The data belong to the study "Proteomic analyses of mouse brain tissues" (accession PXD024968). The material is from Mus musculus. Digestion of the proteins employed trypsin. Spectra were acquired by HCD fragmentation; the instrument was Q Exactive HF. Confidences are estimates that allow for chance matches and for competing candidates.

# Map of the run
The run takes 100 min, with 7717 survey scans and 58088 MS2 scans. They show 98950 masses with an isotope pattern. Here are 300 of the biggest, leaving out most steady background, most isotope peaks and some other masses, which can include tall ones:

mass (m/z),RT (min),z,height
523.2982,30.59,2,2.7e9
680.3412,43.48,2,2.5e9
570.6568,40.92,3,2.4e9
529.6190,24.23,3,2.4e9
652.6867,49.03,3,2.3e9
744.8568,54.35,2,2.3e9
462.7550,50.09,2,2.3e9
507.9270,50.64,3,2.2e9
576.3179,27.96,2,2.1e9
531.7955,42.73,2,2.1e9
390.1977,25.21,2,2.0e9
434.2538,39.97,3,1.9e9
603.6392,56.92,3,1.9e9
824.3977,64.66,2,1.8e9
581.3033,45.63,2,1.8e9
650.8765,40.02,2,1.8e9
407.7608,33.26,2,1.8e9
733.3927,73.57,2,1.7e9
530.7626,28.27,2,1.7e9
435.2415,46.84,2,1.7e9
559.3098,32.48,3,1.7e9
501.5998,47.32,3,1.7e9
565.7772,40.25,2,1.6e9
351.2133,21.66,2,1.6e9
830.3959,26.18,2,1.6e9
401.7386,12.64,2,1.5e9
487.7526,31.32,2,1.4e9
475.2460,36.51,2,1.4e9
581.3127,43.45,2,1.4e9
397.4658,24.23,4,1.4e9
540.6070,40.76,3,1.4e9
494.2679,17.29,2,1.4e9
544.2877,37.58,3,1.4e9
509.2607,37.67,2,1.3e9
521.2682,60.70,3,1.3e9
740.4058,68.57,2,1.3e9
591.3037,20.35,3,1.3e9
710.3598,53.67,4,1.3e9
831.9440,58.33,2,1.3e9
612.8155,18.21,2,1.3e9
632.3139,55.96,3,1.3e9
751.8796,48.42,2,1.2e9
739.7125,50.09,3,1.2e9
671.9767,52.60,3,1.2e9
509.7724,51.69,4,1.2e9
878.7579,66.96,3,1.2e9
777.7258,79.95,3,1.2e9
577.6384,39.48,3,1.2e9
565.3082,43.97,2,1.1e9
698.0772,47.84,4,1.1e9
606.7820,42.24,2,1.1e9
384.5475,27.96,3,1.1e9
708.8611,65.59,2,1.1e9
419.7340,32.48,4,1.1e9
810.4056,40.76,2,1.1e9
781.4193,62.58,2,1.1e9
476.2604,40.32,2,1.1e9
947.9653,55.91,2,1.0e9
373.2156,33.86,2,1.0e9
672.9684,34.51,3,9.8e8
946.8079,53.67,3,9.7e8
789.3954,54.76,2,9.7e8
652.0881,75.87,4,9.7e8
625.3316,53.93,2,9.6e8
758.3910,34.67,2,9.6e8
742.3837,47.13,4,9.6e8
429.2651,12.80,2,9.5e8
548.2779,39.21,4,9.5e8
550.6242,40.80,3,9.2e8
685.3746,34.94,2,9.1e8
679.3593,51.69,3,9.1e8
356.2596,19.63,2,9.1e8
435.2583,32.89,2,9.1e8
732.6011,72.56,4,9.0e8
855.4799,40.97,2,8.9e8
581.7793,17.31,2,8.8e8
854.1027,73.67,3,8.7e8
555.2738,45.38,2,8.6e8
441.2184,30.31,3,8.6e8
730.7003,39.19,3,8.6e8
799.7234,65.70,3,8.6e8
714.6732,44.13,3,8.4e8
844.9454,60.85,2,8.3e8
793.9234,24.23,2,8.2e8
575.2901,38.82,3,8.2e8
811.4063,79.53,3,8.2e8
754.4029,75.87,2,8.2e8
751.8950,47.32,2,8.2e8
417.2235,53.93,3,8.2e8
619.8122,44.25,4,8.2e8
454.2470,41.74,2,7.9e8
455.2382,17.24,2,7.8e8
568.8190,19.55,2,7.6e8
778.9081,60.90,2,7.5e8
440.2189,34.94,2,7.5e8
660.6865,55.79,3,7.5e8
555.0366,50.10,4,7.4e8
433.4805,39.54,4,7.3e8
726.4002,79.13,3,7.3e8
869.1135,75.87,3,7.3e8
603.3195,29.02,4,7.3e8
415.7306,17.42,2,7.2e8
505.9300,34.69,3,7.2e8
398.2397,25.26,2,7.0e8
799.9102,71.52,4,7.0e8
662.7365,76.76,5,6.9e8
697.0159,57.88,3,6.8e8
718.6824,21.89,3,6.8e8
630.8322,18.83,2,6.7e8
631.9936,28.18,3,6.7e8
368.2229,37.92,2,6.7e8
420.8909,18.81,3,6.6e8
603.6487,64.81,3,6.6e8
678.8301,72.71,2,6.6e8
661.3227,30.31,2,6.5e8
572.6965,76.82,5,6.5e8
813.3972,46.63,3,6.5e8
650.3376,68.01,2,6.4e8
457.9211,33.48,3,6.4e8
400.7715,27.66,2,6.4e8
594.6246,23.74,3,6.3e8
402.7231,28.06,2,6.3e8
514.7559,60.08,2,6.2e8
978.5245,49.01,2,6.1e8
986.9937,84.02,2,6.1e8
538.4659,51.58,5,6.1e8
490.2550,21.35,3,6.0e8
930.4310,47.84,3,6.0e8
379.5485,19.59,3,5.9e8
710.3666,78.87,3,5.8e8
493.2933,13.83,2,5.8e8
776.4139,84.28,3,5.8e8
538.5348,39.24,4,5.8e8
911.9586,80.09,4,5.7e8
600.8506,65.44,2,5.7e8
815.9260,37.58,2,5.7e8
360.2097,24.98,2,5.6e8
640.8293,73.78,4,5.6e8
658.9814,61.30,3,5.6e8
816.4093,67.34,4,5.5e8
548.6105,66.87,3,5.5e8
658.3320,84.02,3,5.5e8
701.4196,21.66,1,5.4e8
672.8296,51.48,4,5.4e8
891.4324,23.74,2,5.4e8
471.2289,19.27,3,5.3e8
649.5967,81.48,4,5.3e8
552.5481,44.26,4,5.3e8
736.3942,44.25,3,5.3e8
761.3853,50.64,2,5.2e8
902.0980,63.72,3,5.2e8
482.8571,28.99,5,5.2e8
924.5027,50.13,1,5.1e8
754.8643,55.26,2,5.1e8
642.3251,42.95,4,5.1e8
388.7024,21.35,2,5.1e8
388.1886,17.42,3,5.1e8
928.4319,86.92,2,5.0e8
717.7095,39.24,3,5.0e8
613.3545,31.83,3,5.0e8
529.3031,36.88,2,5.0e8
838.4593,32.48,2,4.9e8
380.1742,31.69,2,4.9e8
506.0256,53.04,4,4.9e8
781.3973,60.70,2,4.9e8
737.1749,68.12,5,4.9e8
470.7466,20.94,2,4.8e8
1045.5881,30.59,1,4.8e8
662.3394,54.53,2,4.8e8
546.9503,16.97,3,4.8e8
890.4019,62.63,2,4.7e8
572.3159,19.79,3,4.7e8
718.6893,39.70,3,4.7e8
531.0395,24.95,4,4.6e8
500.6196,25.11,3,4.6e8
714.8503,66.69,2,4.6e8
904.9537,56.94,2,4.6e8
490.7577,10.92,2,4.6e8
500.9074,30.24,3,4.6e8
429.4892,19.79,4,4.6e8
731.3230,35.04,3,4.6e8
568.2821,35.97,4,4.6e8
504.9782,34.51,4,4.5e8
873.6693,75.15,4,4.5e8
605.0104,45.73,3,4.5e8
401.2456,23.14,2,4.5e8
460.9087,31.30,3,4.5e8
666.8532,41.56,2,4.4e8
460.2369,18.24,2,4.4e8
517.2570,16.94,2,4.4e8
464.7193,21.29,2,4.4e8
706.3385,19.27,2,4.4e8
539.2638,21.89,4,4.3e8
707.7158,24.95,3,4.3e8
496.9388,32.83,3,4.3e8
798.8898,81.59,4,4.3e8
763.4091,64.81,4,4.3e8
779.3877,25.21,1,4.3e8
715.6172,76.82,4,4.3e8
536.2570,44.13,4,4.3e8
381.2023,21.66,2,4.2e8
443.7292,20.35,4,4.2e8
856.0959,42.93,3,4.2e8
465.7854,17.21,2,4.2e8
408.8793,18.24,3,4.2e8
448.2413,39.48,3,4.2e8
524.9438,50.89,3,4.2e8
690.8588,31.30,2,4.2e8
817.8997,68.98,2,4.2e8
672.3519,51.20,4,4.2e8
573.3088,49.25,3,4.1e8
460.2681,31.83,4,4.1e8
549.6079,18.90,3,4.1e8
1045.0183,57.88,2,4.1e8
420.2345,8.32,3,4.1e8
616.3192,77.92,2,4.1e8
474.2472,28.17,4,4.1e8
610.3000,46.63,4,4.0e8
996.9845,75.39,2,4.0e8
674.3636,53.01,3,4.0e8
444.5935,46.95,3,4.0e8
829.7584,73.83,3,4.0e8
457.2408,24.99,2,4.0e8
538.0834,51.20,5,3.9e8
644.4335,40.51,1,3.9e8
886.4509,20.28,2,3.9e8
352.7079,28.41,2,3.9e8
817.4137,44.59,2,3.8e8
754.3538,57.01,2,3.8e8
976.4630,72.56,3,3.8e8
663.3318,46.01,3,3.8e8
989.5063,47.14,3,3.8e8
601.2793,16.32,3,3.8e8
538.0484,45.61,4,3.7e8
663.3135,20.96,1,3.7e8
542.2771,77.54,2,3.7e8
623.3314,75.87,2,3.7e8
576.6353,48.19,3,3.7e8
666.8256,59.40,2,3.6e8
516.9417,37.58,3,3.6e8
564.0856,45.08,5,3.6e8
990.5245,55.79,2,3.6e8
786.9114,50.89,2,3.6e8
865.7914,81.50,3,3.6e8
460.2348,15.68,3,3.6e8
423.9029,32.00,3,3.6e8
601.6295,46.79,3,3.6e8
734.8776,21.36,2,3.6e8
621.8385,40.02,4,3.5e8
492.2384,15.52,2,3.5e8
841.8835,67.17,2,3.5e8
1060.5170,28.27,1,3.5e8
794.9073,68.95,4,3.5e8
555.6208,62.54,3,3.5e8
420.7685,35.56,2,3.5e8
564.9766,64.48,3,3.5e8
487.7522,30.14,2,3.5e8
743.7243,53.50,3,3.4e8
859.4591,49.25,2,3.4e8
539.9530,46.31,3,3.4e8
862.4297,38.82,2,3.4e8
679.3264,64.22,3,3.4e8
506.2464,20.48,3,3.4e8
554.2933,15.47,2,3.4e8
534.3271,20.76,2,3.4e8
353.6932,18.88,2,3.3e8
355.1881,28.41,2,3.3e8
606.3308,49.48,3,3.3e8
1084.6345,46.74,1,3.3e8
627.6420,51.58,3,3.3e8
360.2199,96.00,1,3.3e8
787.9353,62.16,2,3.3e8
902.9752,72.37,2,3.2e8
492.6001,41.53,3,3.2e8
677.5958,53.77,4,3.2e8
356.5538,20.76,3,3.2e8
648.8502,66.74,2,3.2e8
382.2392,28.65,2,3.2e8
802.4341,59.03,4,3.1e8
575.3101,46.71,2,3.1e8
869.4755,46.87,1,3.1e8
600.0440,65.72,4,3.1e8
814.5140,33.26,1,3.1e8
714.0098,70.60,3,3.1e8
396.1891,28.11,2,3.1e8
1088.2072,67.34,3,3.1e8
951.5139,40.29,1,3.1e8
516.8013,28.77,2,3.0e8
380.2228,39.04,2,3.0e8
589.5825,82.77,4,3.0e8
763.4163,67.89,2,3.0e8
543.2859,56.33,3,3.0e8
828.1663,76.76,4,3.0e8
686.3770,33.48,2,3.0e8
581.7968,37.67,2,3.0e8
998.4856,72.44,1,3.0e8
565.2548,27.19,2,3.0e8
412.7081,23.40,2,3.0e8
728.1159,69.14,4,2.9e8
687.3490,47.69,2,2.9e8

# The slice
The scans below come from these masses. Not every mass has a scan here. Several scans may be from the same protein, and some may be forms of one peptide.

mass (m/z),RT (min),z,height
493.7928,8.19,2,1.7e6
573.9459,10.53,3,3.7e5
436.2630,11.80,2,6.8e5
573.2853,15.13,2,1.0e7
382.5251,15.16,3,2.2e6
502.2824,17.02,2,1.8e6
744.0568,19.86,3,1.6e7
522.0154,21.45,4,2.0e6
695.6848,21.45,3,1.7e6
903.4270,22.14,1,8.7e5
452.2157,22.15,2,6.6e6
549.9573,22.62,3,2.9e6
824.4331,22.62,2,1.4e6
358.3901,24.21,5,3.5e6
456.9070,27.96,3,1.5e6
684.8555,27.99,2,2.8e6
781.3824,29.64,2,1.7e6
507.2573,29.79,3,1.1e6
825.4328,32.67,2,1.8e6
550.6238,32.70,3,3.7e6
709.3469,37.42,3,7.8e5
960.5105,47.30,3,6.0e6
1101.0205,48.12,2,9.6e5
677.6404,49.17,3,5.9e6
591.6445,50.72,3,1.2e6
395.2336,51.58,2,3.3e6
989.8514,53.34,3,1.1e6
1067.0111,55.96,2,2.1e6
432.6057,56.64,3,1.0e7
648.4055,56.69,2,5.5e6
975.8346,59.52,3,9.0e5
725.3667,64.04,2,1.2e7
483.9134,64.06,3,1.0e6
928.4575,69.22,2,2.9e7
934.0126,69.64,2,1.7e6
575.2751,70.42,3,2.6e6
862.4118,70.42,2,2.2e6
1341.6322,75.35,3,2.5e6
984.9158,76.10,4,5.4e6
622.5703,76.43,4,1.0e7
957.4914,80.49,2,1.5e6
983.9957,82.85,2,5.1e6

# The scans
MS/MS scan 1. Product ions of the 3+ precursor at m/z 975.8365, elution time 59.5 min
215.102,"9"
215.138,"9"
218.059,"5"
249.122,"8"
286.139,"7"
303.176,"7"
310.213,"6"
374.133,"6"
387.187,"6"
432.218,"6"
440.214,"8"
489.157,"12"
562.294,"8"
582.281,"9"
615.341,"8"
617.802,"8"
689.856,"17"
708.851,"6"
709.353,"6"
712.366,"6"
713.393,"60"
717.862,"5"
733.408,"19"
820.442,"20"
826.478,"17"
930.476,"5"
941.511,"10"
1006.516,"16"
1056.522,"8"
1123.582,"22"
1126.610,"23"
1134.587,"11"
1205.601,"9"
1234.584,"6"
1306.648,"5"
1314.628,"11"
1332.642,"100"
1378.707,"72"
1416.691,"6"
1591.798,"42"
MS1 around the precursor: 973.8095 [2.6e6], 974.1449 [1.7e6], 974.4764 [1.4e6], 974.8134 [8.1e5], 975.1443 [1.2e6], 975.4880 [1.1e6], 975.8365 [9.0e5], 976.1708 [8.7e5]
Ion assignments:
1378.707	y13
1123.582	y10
689.856	y13^2+
582.281	b10^2+
215.138	b2
617.802	b11^2+
562.294	y10^2+
286.139	DAV internal
387.187	DAVT internal
712.366	y6
709.353	b13-H2O^2+ iso1
1416.691	b13-H2O
1234.584	b11
310.213	b3-H2O
708.851	b13-H2O^2+
717.862	b13^2+
930.476	y18-H2O^2+
First choice: ITISKNDFEDAVTIPSAPTNVHASEIR, probability 0.90
From: Myomesin-3 (Myom3, A2ABU4)

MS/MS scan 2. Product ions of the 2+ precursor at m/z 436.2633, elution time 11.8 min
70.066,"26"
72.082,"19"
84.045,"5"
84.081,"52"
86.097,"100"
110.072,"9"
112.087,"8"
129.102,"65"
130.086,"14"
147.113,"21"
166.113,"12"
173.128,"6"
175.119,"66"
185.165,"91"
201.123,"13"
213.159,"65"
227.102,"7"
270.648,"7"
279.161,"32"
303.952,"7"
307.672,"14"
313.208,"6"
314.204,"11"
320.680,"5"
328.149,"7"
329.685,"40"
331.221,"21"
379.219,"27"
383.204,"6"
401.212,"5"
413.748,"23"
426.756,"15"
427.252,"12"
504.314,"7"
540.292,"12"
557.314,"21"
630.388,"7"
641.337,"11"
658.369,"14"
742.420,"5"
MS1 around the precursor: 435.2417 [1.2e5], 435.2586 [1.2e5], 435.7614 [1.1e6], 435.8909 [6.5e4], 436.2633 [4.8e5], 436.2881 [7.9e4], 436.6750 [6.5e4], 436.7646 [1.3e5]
Ion assignments: no assignments
First choice: no peptide assigned

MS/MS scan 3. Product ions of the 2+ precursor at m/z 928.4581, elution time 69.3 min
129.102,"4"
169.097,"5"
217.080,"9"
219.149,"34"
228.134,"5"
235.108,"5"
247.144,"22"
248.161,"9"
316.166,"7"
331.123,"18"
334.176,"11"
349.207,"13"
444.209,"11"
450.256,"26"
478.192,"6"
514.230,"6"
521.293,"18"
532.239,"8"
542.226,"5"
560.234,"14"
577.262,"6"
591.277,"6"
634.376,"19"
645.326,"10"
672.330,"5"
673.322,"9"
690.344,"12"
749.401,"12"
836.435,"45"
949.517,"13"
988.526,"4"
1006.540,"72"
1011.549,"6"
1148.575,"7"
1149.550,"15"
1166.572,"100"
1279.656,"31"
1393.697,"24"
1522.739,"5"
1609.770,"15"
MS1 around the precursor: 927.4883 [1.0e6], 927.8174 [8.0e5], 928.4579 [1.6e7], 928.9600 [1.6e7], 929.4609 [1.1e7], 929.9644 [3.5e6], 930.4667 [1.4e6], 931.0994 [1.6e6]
Ion assignments:
1166.572	y11
1006.540	y10
836.435	y8
219.149	a2
1279.656	y12
450.256	y4
1393.697	y13
247.144	b2
634.376	y6
521.293	y5
331.123	SEN internal
1609.770	y15
1149.550	y11-NH3
560.234	b5-NH3
949.517	y9
349.207	y3
749.401	y7
690.344	b6
444.209	SENL internal
334.176	b3
248.161	y2
217.080	SE internal
673.322	b6-NH3
316.166	b3-H2O
478.192	FSEN internal
577.262	b5
228.134	NL internal
672.330	b6-H2O
1522.739	y14
235.108	FS internal
988.526	y10-H2O
129.102	y1-H2O
First choice: VFSENLC[Carbamidomethyl]GLSDLATTTK, probability 0.99
From: Myosin-binding protein H (Mybph, P70402)

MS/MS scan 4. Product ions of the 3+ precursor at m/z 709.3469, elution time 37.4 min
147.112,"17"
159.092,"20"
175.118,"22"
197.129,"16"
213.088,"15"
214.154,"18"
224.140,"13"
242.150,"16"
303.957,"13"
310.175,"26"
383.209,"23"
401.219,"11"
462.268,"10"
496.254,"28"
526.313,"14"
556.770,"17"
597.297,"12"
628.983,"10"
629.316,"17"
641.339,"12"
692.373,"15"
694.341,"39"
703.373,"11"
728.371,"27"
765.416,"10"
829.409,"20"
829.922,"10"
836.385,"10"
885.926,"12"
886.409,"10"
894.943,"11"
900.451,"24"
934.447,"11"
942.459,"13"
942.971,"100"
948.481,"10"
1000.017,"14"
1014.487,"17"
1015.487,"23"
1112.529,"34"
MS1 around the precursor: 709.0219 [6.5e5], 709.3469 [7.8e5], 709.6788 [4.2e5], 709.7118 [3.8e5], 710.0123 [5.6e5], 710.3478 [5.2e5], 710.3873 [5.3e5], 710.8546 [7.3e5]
Ion assignments:
1112.529	y10
728.371	y6
900.451	y8
1015.487	y9
175.118	y1
159.092	imm. W
829.409	y7
556.770	y10^2+
1014.487	b9
526.313	y4
641.339	y5
First choice: GSEEWKPVTPDATSDTHLR, probability 0.90
From: Myomesin-3 (Myom3, A2ABU4)

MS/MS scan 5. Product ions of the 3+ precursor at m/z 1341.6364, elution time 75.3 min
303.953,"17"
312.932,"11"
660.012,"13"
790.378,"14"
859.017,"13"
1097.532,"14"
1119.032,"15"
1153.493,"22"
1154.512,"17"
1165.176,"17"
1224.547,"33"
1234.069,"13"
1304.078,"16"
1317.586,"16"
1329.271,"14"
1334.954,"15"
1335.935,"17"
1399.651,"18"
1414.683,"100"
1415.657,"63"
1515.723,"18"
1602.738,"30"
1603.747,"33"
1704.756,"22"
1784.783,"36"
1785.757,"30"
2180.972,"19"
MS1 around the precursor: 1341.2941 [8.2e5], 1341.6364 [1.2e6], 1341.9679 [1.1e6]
Ion assignments:
1414.683	y12
1784.783	b15
1224.547	b10
1603.747	y14 iso1
1602.738	y14
1153.493	b9
2180.972	b19
1515.723	y13
1304.078	b23^2+
1119.032	y20^2+
1334.954	p-H2O^3+
1097.532	y9
790.378	b6
First choice: EFIERDFSEAPSFTQPLADHTSTPGYSTQLFC[Carbamidomethyl]SVR isolated at M+2, probability 0.50 / EFIERDFSEAPSFTQ[Deamidated]PLADHTSTPGYSTQLFC[Carbamidomethyl]SVR isolated at M+1, probability 0.10 / none of these, probability 0.40
From: Myosin-binding protein H (Mybph, P70402), if the peptide is right

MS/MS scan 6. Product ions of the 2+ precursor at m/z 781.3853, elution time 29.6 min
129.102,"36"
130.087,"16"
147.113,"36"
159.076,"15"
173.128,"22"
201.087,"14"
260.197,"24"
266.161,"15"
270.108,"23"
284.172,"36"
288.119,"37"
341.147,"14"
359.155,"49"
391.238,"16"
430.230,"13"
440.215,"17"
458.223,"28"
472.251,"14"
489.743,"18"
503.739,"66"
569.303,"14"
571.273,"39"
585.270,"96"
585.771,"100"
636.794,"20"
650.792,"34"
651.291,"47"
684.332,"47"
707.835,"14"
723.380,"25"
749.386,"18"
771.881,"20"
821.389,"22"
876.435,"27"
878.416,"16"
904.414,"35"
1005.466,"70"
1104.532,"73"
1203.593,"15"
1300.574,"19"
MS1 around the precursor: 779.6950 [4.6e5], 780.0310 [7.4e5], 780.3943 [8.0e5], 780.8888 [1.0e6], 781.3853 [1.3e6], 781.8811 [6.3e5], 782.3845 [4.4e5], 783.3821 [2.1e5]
Ion assignments:
1104.532	y10
1005.466	y9
359.155	b4
288.119	b3
147.113	y1
129.102	y1-H2O
284.172	y2
904.414	y8
458.223	b5
270.108	b3-H2O
440.215	b5-H2O
130.087	y1-NH3
159.076	b2
266.161	y2-H2O
1203.593	y11
341.147	b4-H2O
569.303	y5
430.230	a5
First choice: ASEAVVTGDYDAVHK, probability 0.90
From: Myomesin-3 (Myom3, A2ABU4)

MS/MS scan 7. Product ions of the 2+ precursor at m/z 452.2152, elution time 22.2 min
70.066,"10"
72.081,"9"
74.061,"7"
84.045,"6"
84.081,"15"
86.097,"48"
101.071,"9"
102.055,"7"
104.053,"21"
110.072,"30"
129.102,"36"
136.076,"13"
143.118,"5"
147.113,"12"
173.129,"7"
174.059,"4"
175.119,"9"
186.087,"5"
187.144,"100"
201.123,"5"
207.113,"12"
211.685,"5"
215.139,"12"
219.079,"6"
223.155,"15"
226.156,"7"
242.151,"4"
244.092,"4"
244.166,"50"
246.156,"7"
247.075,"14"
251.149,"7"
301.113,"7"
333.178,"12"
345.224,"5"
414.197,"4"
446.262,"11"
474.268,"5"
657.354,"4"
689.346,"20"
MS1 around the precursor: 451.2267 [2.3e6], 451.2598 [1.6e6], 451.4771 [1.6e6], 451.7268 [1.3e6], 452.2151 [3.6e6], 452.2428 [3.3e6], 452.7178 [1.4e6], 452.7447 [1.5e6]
Ion assignments:
244.166	y2
86.097	imm. L/I
129.102	y1-H2O
104.053	imm. M
84.081	imm. K-NH3
247.075	b2
147.113	y1
70.066	imm. P
101.071	imm. Q
226.156	y2-H2O
301.113	QGD internal
84.045	imm. Q-NH3
219.079	a2
414.197	DIQG internal
657.354	y6
First choice: MDIQGDPK, probability 0.90
From: Myosin-binding protein H (Mybph, P70402)

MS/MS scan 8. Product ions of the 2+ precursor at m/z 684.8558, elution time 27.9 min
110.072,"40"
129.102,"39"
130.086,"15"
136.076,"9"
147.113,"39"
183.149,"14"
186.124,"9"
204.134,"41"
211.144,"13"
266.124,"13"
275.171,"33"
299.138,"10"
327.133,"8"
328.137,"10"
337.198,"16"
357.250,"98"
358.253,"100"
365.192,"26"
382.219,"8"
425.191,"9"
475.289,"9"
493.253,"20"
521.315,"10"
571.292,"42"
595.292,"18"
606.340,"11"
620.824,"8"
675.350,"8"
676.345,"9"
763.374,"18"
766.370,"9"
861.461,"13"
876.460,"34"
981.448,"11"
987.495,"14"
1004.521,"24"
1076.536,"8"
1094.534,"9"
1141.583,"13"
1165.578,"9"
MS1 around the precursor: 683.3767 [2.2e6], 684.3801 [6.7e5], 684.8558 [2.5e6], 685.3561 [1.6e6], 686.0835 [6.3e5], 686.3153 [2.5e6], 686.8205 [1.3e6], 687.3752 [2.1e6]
Ion assignments:
571.292	y10^2+
204.134	y2
110.072	imm. H
129.102	y1-H2O
147.113	y1
876.460	y8
275.171	y3
365.192	b4
1004.521	y9
493.253	b5
763.374	y7
337.198	a4
130.086	y1-NH3
987.495	y9-NH3
266.124	HQ internal
1141.583	y10
606.340	b6
981.448	b9
676.345	p-NH3^2+
186.124	y2-H2O
1094.534	b10
1165.578	b11
766.370	b7
475.289	y5
620.824	y11^2+
1076.536	b10-H2O
First choice: GAVHQLC[Carbamidomethyl]QSLAGK, probability 0.99
From: Dihydropteridine reductase (Qdpr, Q8BVI4)

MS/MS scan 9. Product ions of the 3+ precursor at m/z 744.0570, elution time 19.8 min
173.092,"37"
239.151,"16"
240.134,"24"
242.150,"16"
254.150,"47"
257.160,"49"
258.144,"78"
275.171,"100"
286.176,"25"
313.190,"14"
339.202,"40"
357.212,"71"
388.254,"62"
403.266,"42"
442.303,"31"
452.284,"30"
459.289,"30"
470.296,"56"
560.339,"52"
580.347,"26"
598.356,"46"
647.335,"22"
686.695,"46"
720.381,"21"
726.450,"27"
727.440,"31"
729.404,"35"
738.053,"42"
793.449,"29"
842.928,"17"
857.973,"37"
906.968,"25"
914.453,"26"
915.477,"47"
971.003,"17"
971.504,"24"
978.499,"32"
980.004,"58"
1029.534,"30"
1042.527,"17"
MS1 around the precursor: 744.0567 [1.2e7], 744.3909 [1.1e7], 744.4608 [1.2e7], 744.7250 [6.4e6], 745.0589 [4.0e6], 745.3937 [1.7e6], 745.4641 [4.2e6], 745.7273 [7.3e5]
Ion assignments:
915.477	b17-NH3^2+
286.176	b3
971.504	y8
842.928	y14^2+
First choice: AITVASQTNC[Carbamidomethyl]PLYVTKVM[Oxidation]SK isolated at M+3, probability 0.25 / AVTSLC[Carbamidomethyl]ESELHPKLNYLAGK, probability 0.15 / none of these, probability 0.60
From: Dihydropyrimidinase-related protein 3 (Dpysl3, Q62188), if the peptide is right

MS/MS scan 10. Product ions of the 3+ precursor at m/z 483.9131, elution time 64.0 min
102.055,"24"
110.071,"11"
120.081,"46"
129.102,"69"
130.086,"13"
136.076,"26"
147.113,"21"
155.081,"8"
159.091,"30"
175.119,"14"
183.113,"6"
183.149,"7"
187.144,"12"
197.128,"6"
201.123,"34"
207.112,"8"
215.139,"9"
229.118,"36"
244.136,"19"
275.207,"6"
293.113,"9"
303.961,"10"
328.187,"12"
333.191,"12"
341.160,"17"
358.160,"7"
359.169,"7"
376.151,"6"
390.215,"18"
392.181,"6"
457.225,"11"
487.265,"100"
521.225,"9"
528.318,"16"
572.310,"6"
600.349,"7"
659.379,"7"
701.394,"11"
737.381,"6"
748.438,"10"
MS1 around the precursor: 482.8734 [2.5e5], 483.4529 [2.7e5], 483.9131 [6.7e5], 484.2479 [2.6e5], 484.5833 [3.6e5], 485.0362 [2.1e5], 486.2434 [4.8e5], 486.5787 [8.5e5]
Ion assignments:
487.265	y4
129.102	y1-H2O
229.118	b2
201.123	a2
159.091	imm. W
136.076	imm. Y
102.055	imm. E
147.113	y1
244.136	y4^2+
390.215	y3
341.160	PGW internal
130.086	y1-NH3
333.191	y2
187.144	TL-CO internal
328.187	b3
457.225	b4
701.394	y6
215.139	TL internal
293.113	EY internal
521.225	EVEY internal
155.081	PG internal
358.160	EVE internal
600.349	y5
197.128	TL-H2O internal
392.181	VEY internal
First choice: VEVEYETLPGWK, probability 0.99
From: Adenylosuccinate synthetase isozyme 1 (Adss1, P28650)

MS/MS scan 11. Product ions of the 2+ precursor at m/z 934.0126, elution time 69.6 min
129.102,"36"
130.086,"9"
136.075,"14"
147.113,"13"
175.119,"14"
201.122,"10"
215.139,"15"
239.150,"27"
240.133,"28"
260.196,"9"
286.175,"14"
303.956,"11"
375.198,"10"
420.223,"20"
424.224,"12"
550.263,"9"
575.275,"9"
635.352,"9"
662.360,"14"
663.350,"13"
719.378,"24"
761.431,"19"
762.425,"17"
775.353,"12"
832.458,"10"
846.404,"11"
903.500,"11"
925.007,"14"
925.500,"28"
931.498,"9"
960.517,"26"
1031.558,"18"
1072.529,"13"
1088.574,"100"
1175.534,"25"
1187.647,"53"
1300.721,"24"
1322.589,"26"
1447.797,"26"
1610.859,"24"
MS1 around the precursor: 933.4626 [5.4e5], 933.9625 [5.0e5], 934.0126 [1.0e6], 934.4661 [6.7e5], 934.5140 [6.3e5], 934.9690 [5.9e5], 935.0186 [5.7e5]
Ion assignments:
1088.574	y11
1187.647	y12
129.102	y1-H2O
240.133	b2-NH3
925.500	p-NH3^2+
239.150	b2-H2O
1447.797	y14
960.517	y9
719.378	y6
1610.859	y15
1300.721	y13
420.223	b3
761.431	b6-H2O
1031.558	y10
762.425	b6-NH3
136.075	imm. Y
925.007	p-H2O^2+
662.360	y5
663.350	b5-NH3
147.113	y1
424.224	YFL internal
903.500	y8
832.458	y7
130.086	y1-NH3
550.263	b4-NH3
260.196	y2
First choice: QKYFLVGAGAIGC[Carbamidomethyl]ELLK, probability 0.99
From: Ubiquitin-like modifier-activating enzyme 1 (Uba1, Q02053) (or a close relative)

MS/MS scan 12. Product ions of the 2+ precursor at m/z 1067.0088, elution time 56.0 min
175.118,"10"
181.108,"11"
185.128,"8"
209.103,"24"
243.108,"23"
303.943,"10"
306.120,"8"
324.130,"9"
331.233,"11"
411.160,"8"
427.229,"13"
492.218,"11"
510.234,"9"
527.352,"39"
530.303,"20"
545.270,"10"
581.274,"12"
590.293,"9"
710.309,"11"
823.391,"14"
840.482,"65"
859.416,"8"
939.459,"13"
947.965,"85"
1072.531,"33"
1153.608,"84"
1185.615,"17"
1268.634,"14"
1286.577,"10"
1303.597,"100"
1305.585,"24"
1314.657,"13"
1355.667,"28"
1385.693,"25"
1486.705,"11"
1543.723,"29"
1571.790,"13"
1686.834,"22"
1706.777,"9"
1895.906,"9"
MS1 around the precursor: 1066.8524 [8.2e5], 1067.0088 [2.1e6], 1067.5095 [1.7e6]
Ion assignments:
1153.608	y11
840.482	y8
527.352	y5
1543.723	y15
1355.667	y13
1268.634	y12
427.229	b4
1486.705	y14
331.233	y3
590.293	b5
1706.777	y16
185.128	b2
First choice: ALNQYGMSDPSEPSEPVALK, probability 0.99
From: Myomesin-3 (Myom3, A2ABU4)

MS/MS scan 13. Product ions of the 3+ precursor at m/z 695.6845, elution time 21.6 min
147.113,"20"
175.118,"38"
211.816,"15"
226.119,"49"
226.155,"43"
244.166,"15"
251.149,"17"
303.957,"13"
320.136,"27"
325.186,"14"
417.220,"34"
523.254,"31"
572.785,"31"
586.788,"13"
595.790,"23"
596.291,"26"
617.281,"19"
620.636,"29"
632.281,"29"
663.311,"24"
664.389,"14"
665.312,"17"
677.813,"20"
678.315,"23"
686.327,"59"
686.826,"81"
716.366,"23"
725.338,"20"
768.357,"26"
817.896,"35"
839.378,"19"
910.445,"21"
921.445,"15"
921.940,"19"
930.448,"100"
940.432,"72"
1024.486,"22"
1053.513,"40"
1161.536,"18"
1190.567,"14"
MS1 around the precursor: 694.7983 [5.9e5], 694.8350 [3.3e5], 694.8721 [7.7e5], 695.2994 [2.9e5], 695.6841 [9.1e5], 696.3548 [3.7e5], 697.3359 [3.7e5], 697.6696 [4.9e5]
Ion assignments:
930.448	y16^2+
226.155	b2
175.118	y1
817.896	y14^2+
417.220	y3
620.636	y16^3+
768.357	y13^2+
716.366	y6
1024.486	y9
910.445	y8
921.940	y16-NH3^2+
1161.536	y10
921.445	y16-H2O^2+
325.186	PQV internal
First choice: PKPQVSWTHNGHALDNQR, probability 0.99
From: Myosin-binding protein H (Mybph, P70402)

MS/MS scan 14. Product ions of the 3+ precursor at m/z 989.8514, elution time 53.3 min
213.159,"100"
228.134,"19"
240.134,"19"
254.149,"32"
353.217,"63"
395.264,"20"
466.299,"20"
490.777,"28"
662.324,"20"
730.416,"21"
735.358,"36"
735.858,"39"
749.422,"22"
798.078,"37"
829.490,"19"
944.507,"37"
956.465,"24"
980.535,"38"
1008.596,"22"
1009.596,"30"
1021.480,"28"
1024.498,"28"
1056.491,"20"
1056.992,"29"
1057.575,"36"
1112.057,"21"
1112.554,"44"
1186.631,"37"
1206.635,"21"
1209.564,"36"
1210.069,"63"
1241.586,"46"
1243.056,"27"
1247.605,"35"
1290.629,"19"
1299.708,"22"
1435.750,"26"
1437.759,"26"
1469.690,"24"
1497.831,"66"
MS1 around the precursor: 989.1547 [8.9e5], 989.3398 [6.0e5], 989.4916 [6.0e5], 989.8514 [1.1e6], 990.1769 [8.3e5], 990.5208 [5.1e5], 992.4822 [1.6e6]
Ion assignments:
1497.831	y13
735.858	b12^2+ iso1
1186.631	y10
944.507	y8
1057.575	y9
735.358	b12^2+
1469.690	b12
1299.708	y11
749.422	y13^2+
730.416	y6
829.490	y7
First choice: FKNLAHQHQSMFPTLEIDVEGQLKR isolated at M+1, probability 0.90
From: Adenylosuccinate synthetase isozyme 1 (Adss1, P28650)

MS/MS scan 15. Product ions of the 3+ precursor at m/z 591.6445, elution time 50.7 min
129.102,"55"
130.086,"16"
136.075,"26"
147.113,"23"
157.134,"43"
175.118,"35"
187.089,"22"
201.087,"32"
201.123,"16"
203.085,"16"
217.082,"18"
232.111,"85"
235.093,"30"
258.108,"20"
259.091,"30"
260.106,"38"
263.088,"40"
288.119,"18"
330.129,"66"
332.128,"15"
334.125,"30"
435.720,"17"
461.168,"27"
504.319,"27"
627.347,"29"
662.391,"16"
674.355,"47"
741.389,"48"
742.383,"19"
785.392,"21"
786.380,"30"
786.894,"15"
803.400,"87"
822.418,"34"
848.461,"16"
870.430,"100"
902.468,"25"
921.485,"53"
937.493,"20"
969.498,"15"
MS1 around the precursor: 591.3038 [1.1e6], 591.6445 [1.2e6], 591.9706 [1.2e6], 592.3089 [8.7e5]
Ion assignments: no assignments
First choice: not identified

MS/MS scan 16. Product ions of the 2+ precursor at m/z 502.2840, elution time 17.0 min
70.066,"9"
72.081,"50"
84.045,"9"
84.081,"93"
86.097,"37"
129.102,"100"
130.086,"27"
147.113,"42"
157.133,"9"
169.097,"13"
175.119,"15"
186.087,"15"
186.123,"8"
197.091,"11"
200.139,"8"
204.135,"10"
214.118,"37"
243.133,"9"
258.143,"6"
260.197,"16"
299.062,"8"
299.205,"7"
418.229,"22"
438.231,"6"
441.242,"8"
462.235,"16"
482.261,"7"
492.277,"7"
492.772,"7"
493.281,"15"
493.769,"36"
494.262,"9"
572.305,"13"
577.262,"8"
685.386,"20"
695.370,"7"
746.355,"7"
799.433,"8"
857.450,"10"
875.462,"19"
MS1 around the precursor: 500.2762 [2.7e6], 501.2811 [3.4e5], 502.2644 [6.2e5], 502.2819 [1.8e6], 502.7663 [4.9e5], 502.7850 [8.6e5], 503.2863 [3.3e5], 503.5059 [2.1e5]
Ion assignments:
129.102	y1-H2O
84.081	imm. K-NH3
147.113	y1
86.097	imm. L/I
493.769	p-NH3^2+
130.086	y1-NH3
875.462	y7
462.235	y3
493.281	p-H2O^2+
169.097	b2-NH3
857.450	b7
84.045	imm. E-H2O
186.123	b2
577.262	y4
299.205	b3
258.143	y2-H2O
438.231	y7^2+
First choice: KGLKDWEK, probability 0.99
From: Adenylosuccinate synthetase isozyme 1 (Adss1, P28650)

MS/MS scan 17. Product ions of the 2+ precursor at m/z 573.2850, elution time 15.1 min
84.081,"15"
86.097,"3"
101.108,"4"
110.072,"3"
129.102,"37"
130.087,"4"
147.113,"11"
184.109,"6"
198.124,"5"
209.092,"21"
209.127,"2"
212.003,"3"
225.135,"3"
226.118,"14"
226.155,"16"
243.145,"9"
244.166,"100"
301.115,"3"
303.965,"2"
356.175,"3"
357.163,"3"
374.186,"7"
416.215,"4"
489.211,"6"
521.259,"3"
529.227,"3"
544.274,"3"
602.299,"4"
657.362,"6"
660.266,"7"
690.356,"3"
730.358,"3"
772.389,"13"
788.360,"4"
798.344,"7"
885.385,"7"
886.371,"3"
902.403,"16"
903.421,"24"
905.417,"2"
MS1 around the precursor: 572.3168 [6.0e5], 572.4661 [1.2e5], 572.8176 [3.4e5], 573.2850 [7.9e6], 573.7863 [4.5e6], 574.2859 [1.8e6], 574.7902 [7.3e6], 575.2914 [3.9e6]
Against scan 7, this peptide measures about 242.14 Da heavier. Recurring here: scan 7's y1, y2 and y6. Shifted by that mass: that scan's b2 to 489.211 (b4 here).
Ion assignments:
244.166	y2
129.102	y1-H2O
903.421	y8
902.403	b8
226.155	y2-H2O
84.081	imm. K-NH3
226.118	b2-NH3
772.389	y7
147.113	y1
243.145	b2
374.186	b3
885.385	b8-NH3
657.362	y6
489.211	b4
602.299	b5
130.087	y1-NH3
101.108	imm. K
416.215	y4
356.175	b3-H2O
301.115	QGD internal
357.163	b3-NH3
544.274	y5
86.097	imm. L/I
225.135	b2-H2O
730.358	b6
First choice: NKMDIQGDPK, probability 0.99
From: Myosin-binding protein H (Mybph, P70402)

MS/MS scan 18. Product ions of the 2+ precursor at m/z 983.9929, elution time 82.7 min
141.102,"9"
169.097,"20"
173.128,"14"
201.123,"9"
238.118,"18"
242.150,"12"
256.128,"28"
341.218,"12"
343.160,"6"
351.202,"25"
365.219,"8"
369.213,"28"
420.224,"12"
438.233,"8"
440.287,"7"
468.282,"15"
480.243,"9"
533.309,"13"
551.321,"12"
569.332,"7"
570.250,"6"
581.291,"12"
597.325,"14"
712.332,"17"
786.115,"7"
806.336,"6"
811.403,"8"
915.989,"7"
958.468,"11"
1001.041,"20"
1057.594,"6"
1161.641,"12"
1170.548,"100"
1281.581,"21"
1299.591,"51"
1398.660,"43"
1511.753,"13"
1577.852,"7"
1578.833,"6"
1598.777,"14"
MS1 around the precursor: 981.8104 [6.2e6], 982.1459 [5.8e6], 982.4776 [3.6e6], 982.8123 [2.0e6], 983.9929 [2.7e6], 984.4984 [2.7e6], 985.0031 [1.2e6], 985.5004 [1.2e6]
Ion assignments:
1170.548	y10
1299.591	y11
1398.660	y12
256.128	PAS internal
369.213	b4
351.202	b4-H2O
1281.581	y11-H2O
169.097	PA internal
238.118	PAS-H2O internal
712.332	y6
468.282	PASLV internal
1598.777	y14
597.325	PASLVE internal
173.128	a2
1511.753	y13
551.321	b6-H2O
341.218	a4
581.291	y5
958.468	y8
141.102	PA-CO internal
201.123	b2
480.243	y4
365.219	y3
438.233	b5-H2O
811.403	y7
569.332	b6
First choice: SLPASLVEPDFVMTDFAK, probability 0.99
From: Ubiquitin-like modifier-activating enzyme 1 (Uba1, Q02053)

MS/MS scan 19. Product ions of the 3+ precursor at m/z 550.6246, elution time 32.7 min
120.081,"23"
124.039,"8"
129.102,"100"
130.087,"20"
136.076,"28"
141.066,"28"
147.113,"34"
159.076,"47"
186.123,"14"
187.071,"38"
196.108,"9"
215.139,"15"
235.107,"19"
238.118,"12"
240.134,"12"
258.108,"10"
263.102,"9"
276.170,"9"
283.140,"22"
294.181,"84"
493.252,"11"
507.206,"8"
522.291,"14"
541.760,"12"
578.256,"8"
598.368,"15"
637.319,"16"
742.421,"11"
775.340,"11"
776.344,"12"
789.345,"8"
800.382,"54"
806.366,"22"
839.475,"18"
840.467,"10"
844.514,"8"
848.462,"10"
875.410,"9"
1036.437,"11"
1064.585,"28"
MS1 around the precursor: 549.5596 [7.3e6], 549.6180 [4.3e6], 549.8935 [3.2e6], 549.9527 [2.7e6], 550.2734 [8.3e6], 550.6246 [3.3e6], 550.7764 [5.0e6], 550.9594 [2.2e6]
Ion assignments:
159.076	a2
187.071	b2
1064.585	y11
839.475	y8
598.368	y5
742.421	y7
258.108	b3
First choice: DAAAEKPGAPGSPLNVR, probability 0.90
From: Myomesin-3 (Myom3, A2ABU4)
Apparently also in the isolation window: NGKYDLDFK (2+, m/z 550.27): y1 147.113, y2 294.181, y4 522.291, b5 578.256, y5 637.319, y6 800.382, b7 806.366

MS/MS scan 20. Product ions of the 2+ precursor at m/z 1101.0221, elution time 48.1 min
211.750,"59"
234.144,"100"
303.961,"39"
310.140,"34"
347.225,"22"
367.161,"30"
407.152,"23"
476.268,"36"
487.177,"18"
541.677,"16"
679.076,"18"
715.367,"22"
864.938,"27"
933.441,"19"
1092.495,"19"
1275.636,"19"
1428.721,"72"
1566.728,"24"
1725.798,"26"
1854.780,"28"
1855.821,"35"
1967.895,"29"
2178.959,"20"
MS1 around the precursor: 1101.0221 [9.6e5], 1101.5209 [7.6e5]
Ion assignments:
234.144	y2
1428.721	y12
476.268	y4
310.140	PPD internal
367.161	GPPD internal
1967.895	b17
1854.780	b16
1725.798	b15
407.152	b3
347.225	y3
1092.495	p-NH3^2+
First choice: DYQGPPDPQRVEVEDEISK, probability 0.90
From: Myomesin-3 (Myom3, A2ABU4)

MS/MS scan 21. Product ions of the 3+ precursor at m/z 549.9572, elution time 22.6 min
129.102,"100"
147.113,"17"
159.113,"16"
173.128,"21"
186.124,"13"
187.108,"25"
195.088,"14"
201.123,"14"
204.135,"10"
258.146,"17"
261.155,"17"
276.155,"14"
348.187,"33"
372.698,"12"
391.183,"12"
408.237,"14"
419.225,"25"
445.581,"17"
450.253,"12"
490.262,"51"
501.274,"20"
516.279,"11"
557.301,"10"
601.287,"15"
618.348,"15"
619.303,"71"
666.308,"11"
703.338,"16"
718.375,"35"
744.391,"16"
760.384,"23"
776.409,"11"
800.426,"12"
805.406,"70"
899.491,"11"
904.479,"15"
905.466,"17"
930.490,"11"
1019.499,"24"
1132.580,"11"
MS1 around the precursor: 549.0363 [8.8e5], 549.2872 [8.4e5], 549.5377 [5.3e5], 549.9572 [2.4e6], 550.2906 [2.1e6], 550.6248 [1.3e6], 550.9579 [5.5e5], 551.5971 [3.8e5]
Ion assignments:
129.102	y1-H2O
619.303	y7
805.406	y9
490.262	y6
718.375	y8
348.187	y4
419.225	y5
187.108	y2-NH3
1019.499	y11
760.384	y16^2+
261.155	y3
147.113	y1
744.391	b7
904.479	y10
186.124	y2-H2O
372.698	b7^2+
1132.580	y12
930.490	b9
516.279	b5
204.135	y2
First choice: KSDGKIDVSVEAASGGK, probability 0.99
From: Dihydrolipoyl dehydrogenase, mitochondrial (Dld, O08749)

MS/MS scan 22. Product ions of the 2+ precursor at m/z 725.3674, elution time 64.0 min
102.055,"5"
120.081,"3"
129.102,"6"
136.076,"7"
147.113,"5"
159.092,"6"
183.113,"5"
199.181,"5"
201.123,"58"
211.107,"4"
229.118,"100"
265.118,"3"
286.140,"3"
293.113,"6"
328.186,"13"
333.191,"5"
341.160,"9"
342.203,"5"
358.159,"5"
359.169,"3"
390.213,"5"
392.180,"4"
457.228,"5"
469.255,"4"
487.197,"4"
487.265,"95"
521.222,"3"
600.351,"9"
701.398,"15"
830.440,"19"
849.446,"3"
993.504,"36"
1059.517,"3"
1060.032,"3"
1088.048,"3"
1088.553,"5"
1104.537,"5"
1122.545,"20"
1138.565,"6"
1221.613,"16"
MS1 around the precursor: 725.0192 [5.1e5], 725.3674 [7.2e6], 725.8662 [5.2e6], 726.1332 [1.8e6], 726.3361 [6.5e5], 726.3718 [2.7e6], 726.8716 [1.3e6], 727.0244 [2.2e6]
Same neutral mass as scan 10, in a different charge state and at about the same time. Shared peaks include that scan's b3, b4, y1, y2, y3, y4, y5 and y6.
Ion assignments:
229.118	b2
487.265	y4
201.123	a2
993.504	y8
1122.545	y9
830.440	y7
1221.613	y10
701.398	y6
328.186	b3
600.351	y5
341.160	PGW internal
136.076	imm. Y
159.092	imm. W
129.102	y1-H2O
293.113	EY internal
102.055	imm. E
333.191	y2
390.213	y3
147.113	y1
358.159	EVE internal
1104.537	y9-H2O
457.228	b4
211.107	b2-H2O
469.255	y4-H2O
392.180	VEY internal
265.118	EY-CO internal
521.222	EVEY internal
First choice: VEVEYETLPGWK, probability 0.99
From: Adenylosuccinate synthetase isozyme 1 (Adss1, P28650)

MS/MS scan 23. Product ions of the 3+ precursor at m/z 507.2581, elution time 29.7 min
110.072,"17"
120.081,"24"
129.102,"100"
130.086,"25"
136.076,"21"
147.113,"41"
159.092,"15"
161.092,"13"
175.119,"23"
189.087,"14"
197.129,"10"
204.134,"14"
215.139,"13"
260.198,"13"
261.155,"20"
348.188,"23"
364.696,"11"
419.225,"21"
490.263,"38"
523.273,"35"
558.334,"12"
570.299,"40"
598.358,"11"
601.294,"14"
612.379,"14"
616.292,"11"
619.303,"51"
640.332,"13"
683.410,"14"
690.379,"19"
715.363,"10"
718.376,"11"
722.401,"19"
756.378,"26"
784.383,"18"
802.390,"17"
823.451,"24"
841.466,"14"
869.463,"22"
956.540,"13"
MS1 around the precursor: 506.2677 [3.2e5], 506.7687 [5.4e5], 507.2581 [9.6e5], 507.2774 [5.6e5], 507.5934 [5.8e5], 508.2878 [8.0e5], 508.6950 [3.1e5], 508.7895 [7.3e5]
Relative to scan 21, the neutral mass is about 128.10 Da lighter. Recurring here: that scan's y1, y2, y3, y4, y5, y6, y7 and y8. Moved by the same mass: that scan's b7 to 616.292 (b6 here), b9 to 802.390 (b8 here).
Ion assignments:
129.102	y1-H2O
619.303	y7
147.113	y1
490.263	y6
130.086	y1-NH3
348.188	y4
419.225	y5
261.155	y3
784.383	b8-H2O
802.390	b8
601.294	y7-H2O
204.134	y2
616.292	b6
718.376	y8
715.363	b7
First choice: SDGKIDVSVEAASGGK, probability 0.99
From: Dihydrolipoyl dehydrogenase, mitochondrial (Dld, O08749)

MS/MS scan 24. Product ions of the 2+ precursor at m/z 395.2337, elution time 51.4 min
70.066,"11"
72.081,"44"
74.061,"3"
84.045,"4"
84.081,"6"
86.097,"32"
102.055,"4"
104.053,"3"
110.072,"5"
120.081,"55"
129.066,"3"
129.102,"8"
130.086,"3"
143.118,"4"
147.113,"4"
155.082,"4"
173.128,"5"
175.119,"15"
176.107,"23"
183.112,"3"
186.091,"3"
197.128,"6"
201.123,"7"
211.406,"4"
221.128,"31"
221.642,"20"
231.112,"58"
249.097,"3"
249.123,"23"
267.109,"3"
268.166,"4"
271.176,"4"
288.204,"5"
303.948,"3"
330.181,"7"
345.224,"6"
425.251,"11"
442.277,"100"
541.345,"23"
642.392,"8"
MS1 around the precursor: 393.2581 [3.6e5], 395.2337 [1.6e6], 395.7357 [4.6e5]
Ion assignments:
442.277	y4
231.112	b2-H2O
120.081	imm. F
72.081	imm. V
86.097	imm. L/I
221.128	a2
249.123	b2
541.345	y5
221.642	y4^2+
175.119	y1
425.251	y4-NH3
70.066	imm. P
642.392	y6
201.123	TV internal
330.181	b3-H2O
345.224	y3
197.128	VP internal
288.204	y2
173.128	TV-CO internal
271.176	y5^2+
155.082	PG internal
268.166	PGL internal
74.061	imm. T
183.112	TV-H2O internal
First choice: FTVPGLR, probability 0.99
From: Myomesin-3 (Myom3, A2ABU4)

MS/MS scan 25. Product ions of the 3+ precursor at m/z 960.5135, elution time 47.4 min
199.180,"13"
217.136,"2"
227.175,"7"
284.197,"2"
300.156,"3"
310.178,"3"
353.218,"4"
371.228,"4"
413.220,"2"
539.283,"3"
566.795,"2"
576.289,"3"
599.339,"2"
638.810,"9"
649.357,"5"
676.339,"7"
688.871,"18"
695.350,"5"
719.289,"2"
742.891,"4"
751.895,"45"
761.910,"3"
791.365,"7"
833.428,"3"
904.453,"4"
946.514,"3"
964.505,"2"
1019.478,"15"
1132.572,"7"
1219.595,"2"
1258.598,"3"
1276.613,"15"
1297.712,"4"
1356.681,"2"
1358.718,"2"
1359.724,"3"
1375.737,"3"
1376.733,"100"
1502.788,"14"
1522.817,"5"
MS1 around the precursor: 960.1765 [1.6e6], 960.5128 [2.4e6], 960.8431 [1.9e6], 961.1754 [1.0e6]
Ion assignments: no assignments
First choice: not identified

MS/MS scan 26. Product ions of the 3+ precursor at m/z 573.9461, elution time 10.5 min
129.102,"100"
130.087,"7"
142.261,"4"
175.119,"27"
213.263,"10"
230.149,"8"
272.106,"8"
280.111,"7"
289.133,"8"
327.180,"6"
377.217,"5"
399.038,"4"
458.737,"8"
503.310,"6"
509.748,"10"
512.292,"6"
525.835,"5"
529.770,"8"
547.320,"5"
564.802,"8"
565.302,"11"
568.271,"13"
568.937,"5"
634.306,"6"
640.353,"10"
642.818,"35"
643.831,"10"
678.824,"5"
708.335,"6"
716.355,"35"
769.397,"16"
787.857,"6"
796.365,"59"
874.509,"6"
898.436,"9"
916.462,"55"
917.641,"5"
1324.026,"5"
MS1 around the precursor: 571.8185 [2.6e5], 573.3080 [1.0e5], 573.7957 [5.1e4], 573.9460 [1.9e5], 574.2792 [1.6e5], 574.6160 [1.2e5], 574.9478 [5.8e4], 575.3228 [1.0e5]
Ion assignments:
796.365	y13^2+
716.355	y12^2+
642.818	y11^2+
175.119	y1
568.271	p-NH3^3+
529.770	y9^2+
272.106	b2-NH3
289.133	b2
787.857	y13-NH3^2+
634.306	y11-NH3^2+
503.310	y4
First choice: KC[Carbamidomethyl]FPESHTTEATRR, probability 0.90
From: Bleomycin hydrolase (Blmh, Q8R016)

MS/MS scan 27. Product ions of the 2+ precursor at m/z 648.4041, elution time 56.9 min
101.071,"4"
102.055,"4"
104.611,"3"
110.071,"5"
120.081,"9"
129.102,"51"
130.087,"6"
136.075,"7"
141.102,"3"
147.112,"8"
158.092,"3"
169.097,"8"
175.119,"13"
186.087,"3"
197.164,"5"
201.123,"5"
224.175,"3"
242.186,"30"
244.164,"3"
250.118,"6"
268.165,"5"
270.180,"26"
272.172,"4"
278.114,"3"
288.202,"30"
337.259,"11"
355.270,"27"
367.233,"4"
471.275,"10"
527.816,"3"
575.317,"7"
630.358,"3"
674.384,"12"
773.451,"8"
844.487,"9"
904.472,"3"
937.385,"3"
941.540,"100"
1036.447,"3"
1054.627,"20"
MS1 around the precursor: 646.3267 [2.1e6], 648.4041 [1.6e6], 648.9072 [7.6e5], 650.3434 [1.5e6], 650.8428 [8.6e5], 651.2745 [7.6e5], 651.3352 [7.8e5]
Ion assignments:
941.540	y9
288.202	y2
242.186	b2
355.270	b3
270.180	AVV internal
1054.627	y10
175.119	y1
674.384	y6
337.259	b3-H2O
471.275	y9^2+
844.487	y8
773.451	y7
169.097	PA internal
575.317	y5
268.165	PAV internal
201.123	VT internal
367.233	PAVV internal
158.092	y1-NH3
224.175	b2-H2O
141.102	PA-CO internal
527.816	y10^2+
First choice: LKLPAVVTADLR, probability 0.99
From: Electron transfer flavoprotein subunit beta (Etfb, Q9DCW4)

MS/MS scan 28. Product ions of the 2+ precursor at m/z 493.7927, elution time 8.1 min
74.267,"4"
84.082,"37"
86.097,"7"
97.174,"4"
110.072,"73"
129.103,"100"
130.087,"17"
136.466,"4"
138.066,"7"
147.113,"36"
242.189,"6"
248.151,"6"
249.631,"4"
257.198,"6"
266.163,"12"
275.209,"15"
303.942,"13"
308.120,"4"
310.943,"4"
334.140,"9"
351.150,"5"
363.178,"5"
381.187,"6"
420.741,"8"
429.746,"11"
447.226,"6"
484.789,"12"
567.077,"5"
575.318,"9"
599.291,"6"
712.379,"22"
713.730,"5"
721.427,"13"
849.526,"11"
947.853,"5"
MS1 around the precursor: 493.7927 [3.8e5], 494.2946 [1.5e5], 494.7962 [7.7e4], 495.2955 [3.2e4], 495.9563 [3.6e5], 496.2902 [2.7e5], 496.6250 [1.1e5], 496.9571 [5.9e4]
Ion assignments:
129.103	y1-H2O
110.072	imm. H
84.082	imm. K-NH3
147.113	y1
712.379	b6
130.087	y1-NH3
275.209	y2
721.427	y6
484.789	p-H2O^2+
266.163	b2
849.526	y7
334.140	DAF internal
420.741	b7^2+
86.097	imm. L/I
257.198	y2-H2O
381.187	b3
599.291	b5
242.189	LK internal
248.151	b2-H2O
447.226	DAFL internal
363.178	b3-H2O
First choice: HKDAFLKK, probability 0.99
From: Dihydrolipoyllysine-residue succinyltransferase component of 2-oxoglutarate dehydrogenase complex, mitochondrial (Dlst, Q9D2G2)

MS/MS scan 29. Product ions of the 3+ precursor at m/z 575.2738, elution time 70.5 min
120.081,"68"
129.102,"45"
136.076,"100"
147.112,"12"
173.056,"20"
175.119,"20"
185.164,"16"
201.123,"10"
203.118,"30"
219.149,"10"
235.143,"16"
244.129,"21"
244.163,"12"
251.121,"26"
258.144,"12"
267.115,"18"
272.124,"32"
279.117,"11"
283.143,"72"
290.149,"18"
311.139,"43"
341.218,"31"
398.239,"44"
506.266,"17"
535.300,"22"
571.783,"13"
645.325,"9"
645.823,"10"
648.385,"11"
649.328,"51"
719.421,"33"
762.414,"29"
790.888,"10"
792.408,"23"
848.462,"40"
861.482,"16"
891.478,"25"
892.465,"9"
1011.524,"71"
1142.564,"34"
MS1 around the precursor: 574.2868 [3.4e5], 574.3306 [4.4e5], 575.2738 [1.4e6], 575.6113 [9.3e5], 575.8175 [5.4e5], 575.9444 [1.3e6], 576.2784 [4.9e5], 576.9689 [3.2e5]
Ion assignments:
136.076	imm. Y
283.143	YF-CO internal
1011.524	y9
120.081	imm. F
129.102	y1-H2O
398.239	y4
311.139	YF internal
848.462	y8
1142.564	y10
719.421	y7
272.124	b3
341.218	y3
251.121	FM-CO internal
535.300	y5
244.129	a3
173.056	b2
506.266	y9^2+
571.783	y10^2+
147.112	y1
244.163	y2
279.117	FM internal
648.385	y6
645.823	y11^2+ iso1
645.325	y11^2+
First choice: DGVYFMYEALHGPPK, probability 0.99
From: Adenylosuccinate synthetase isozyme 1 (Adss1, P28650)

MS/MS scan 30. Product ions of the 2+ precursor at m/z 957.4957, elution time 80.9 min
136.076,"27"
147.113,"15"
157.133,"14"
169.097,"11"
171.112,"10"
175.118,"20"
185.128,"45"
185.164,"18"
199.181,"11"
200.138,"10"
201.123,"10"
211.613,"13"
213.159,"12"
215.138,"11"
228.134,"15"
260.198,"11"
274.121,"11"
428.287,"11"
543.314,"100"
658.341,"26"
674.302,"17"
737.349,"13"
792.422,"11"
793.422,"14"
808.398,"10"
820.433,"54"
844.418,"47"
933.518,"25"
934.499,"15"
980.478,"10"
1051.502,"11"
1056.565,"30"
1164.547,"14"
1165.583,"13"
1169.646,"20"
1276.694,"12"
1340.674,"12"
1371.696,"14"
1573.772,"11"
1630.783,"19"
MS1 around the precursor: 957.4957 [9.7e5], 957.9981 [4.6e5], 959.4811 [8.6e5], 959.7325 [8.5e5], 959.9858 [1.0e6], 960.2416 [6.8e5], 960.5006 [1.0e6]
Ion assignments:
543.314	y5
844.418	y7
185.128	b2
1056.565	y9
658.341	y6
1169.646	y10
1630.783	y15
185.164	LV-CO internal
147.113	y1
228.134	AVG internal
157.133	a2
213.159	LV internal
1573.772	y14
260.198	y2
171.112	AV internal
First choice: IAVGSDSDLVIWDPDALK, probability 0.99
From: Dihydropyrimidinase-related protein 3 (Dpysl3, Q62188)

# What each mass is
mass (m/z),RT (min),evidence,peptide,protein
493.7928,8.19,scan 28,HKDAFLKK,Dlst
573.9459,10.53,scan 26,KC[Carbamidomethyl]FPESHTTEATRR,Blmh
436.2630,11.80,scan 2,not assigned,-
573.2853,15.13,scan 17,NKMDIQGDPK,Mybph
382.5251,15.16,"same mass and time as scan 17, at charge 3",NKMDIQGDPK,Mybph
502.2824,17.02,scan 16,KGLKDWEK,Adss1
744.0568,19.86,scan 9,AITVASQTNC[Carbamidomethyl]PLYVTKVM[Oxidation]SK isolated at M+3 (only a guess),"Dpysl3, if the peptide is right"
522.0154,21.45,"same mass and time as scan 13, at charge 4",PKPQVSWTHNGHALDNQR,Mybph
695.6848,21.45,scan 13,PKPQVSWTHNGHALDNQR,Mybph
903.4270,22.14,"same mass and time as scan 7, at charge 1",MDIQGDPK,Mybph
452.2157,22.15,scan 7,MDIQGDPK,Mybph
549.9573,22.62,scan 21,KSDGKIDVSVEAASGGK,Dld
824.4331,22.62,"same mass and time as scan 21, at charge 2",KSDGKIDVSVEAASGGK,Dld
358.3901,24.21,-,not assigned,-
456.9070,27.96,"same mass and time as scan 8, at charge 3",GAVHQLC[Carbamidomethyl]QSLAGK,Qdpr
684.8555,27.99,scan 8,GAVHQLC[Carbamidomethyl]QSLAGK,Qdpr
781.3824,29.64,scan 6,ASEAVVTGDYDAVHK,Myom3
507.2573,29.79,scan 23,SDGKIDVSVEAASGGK,Dld
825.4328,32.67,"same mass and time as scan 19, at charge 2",DAAAEKPGAPGSPLNVR,Myom3
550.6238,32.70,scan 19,DAAAEKPGAPGSPLNVR,Myom3
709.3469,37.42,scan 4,GSEEWKPVTPDATSDTHLR,Myom3
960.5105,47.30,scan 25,not assigned,-
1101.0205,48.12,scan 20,DYQGPPDPQRVEVEDEISK,Myom3
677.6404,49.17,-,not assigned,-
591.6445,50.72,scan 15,not assigned,-
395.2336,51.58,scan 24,FTVPGLR,Myom3
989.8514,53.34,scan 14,FKNLAHQHQSMFPTLEIDVEGQLKR isolated at M+1,Adss1
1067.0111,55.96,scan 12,ALNQYGMSDPSEPSEPVALK,Myom3
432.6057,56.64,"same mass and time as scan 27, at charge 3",LKLPAVVTADLR,Etfb
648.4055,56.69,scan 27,LKLPAVVTADLR,Etfb
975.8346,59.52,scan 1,ITISKNDFEDAVTIPSAPTNVHASEIR,Myom3
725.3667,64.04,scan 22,VEVEYETLPGWK,Adss1
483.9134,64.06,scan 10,VEVEYETLPGWK,Adss1
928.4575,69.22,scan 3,VFSENLC[Carbamidomethyl]GLSDLATTTK,Mybph
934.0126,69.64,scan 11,QKYFLVGAGAIGC[Carbamidomethyl]ELLK,Uba1 (or a close relative)
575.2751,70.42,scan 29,DGVYFMYEALHGPPK,Adss1
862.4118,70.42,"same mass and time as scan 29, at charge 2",DGVYFMYEALHGPPK,Adss1
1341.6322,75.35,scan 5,EFIERDFSEAPSFTQPLADHTSTPGYSTQLFC[Carbamidomethyl]SVR isolated at M+2 (only a guess),"Mybph, if the peptide is right"
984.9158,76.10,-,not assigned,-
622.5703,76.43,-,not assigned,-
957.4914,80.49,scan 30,IAVGSDSDLVIWDPDALK,Dpysl3
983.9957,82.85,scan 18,SLPASLVEPDFVMTDFAK,Uba1

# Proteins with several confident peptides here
- Scans 1, 4, 6, 12, 19, 20 and 24: 7 peptides of Myomesin-3 (Myom3, A2ABU4). These scans cover residues 365-381, 462-476, 488-514, 578-597, 660-666, 846-864 and 937-955 of its 1439 residues.
- Scans 3, 7, 13 and 17: 4 peptides of Myosin-binding protein H (Mybph, P70402). These scans cover residues 208-225, 346-362 and 424-433 of its 483 residues. Scan 5 may belong here too.
- Scans 10, 14, 16, 22 and 29: 4 peptides of Adenylosuccinate synthetase isozyme 1 (Adss1, P28650). These scans cover residues 119-126, 196-220, 234-248 and 399-410 of its 457 residues.
- Scans 11 and 18: 2 peptides of Ubiquitin-like modifier-activating enzyme 1 (Uba1, Q02053). These scans cover residues 305-322 and 469-485 of its 1058 residues. 1 of the peptides could also come from a close relative.
- Scans 21 and 23: 2 peptides of Dihydrolipoyl dehydrogenase, mitochondrial (Dld, O08749). These scans cover residues 284-300 of its 509 residues.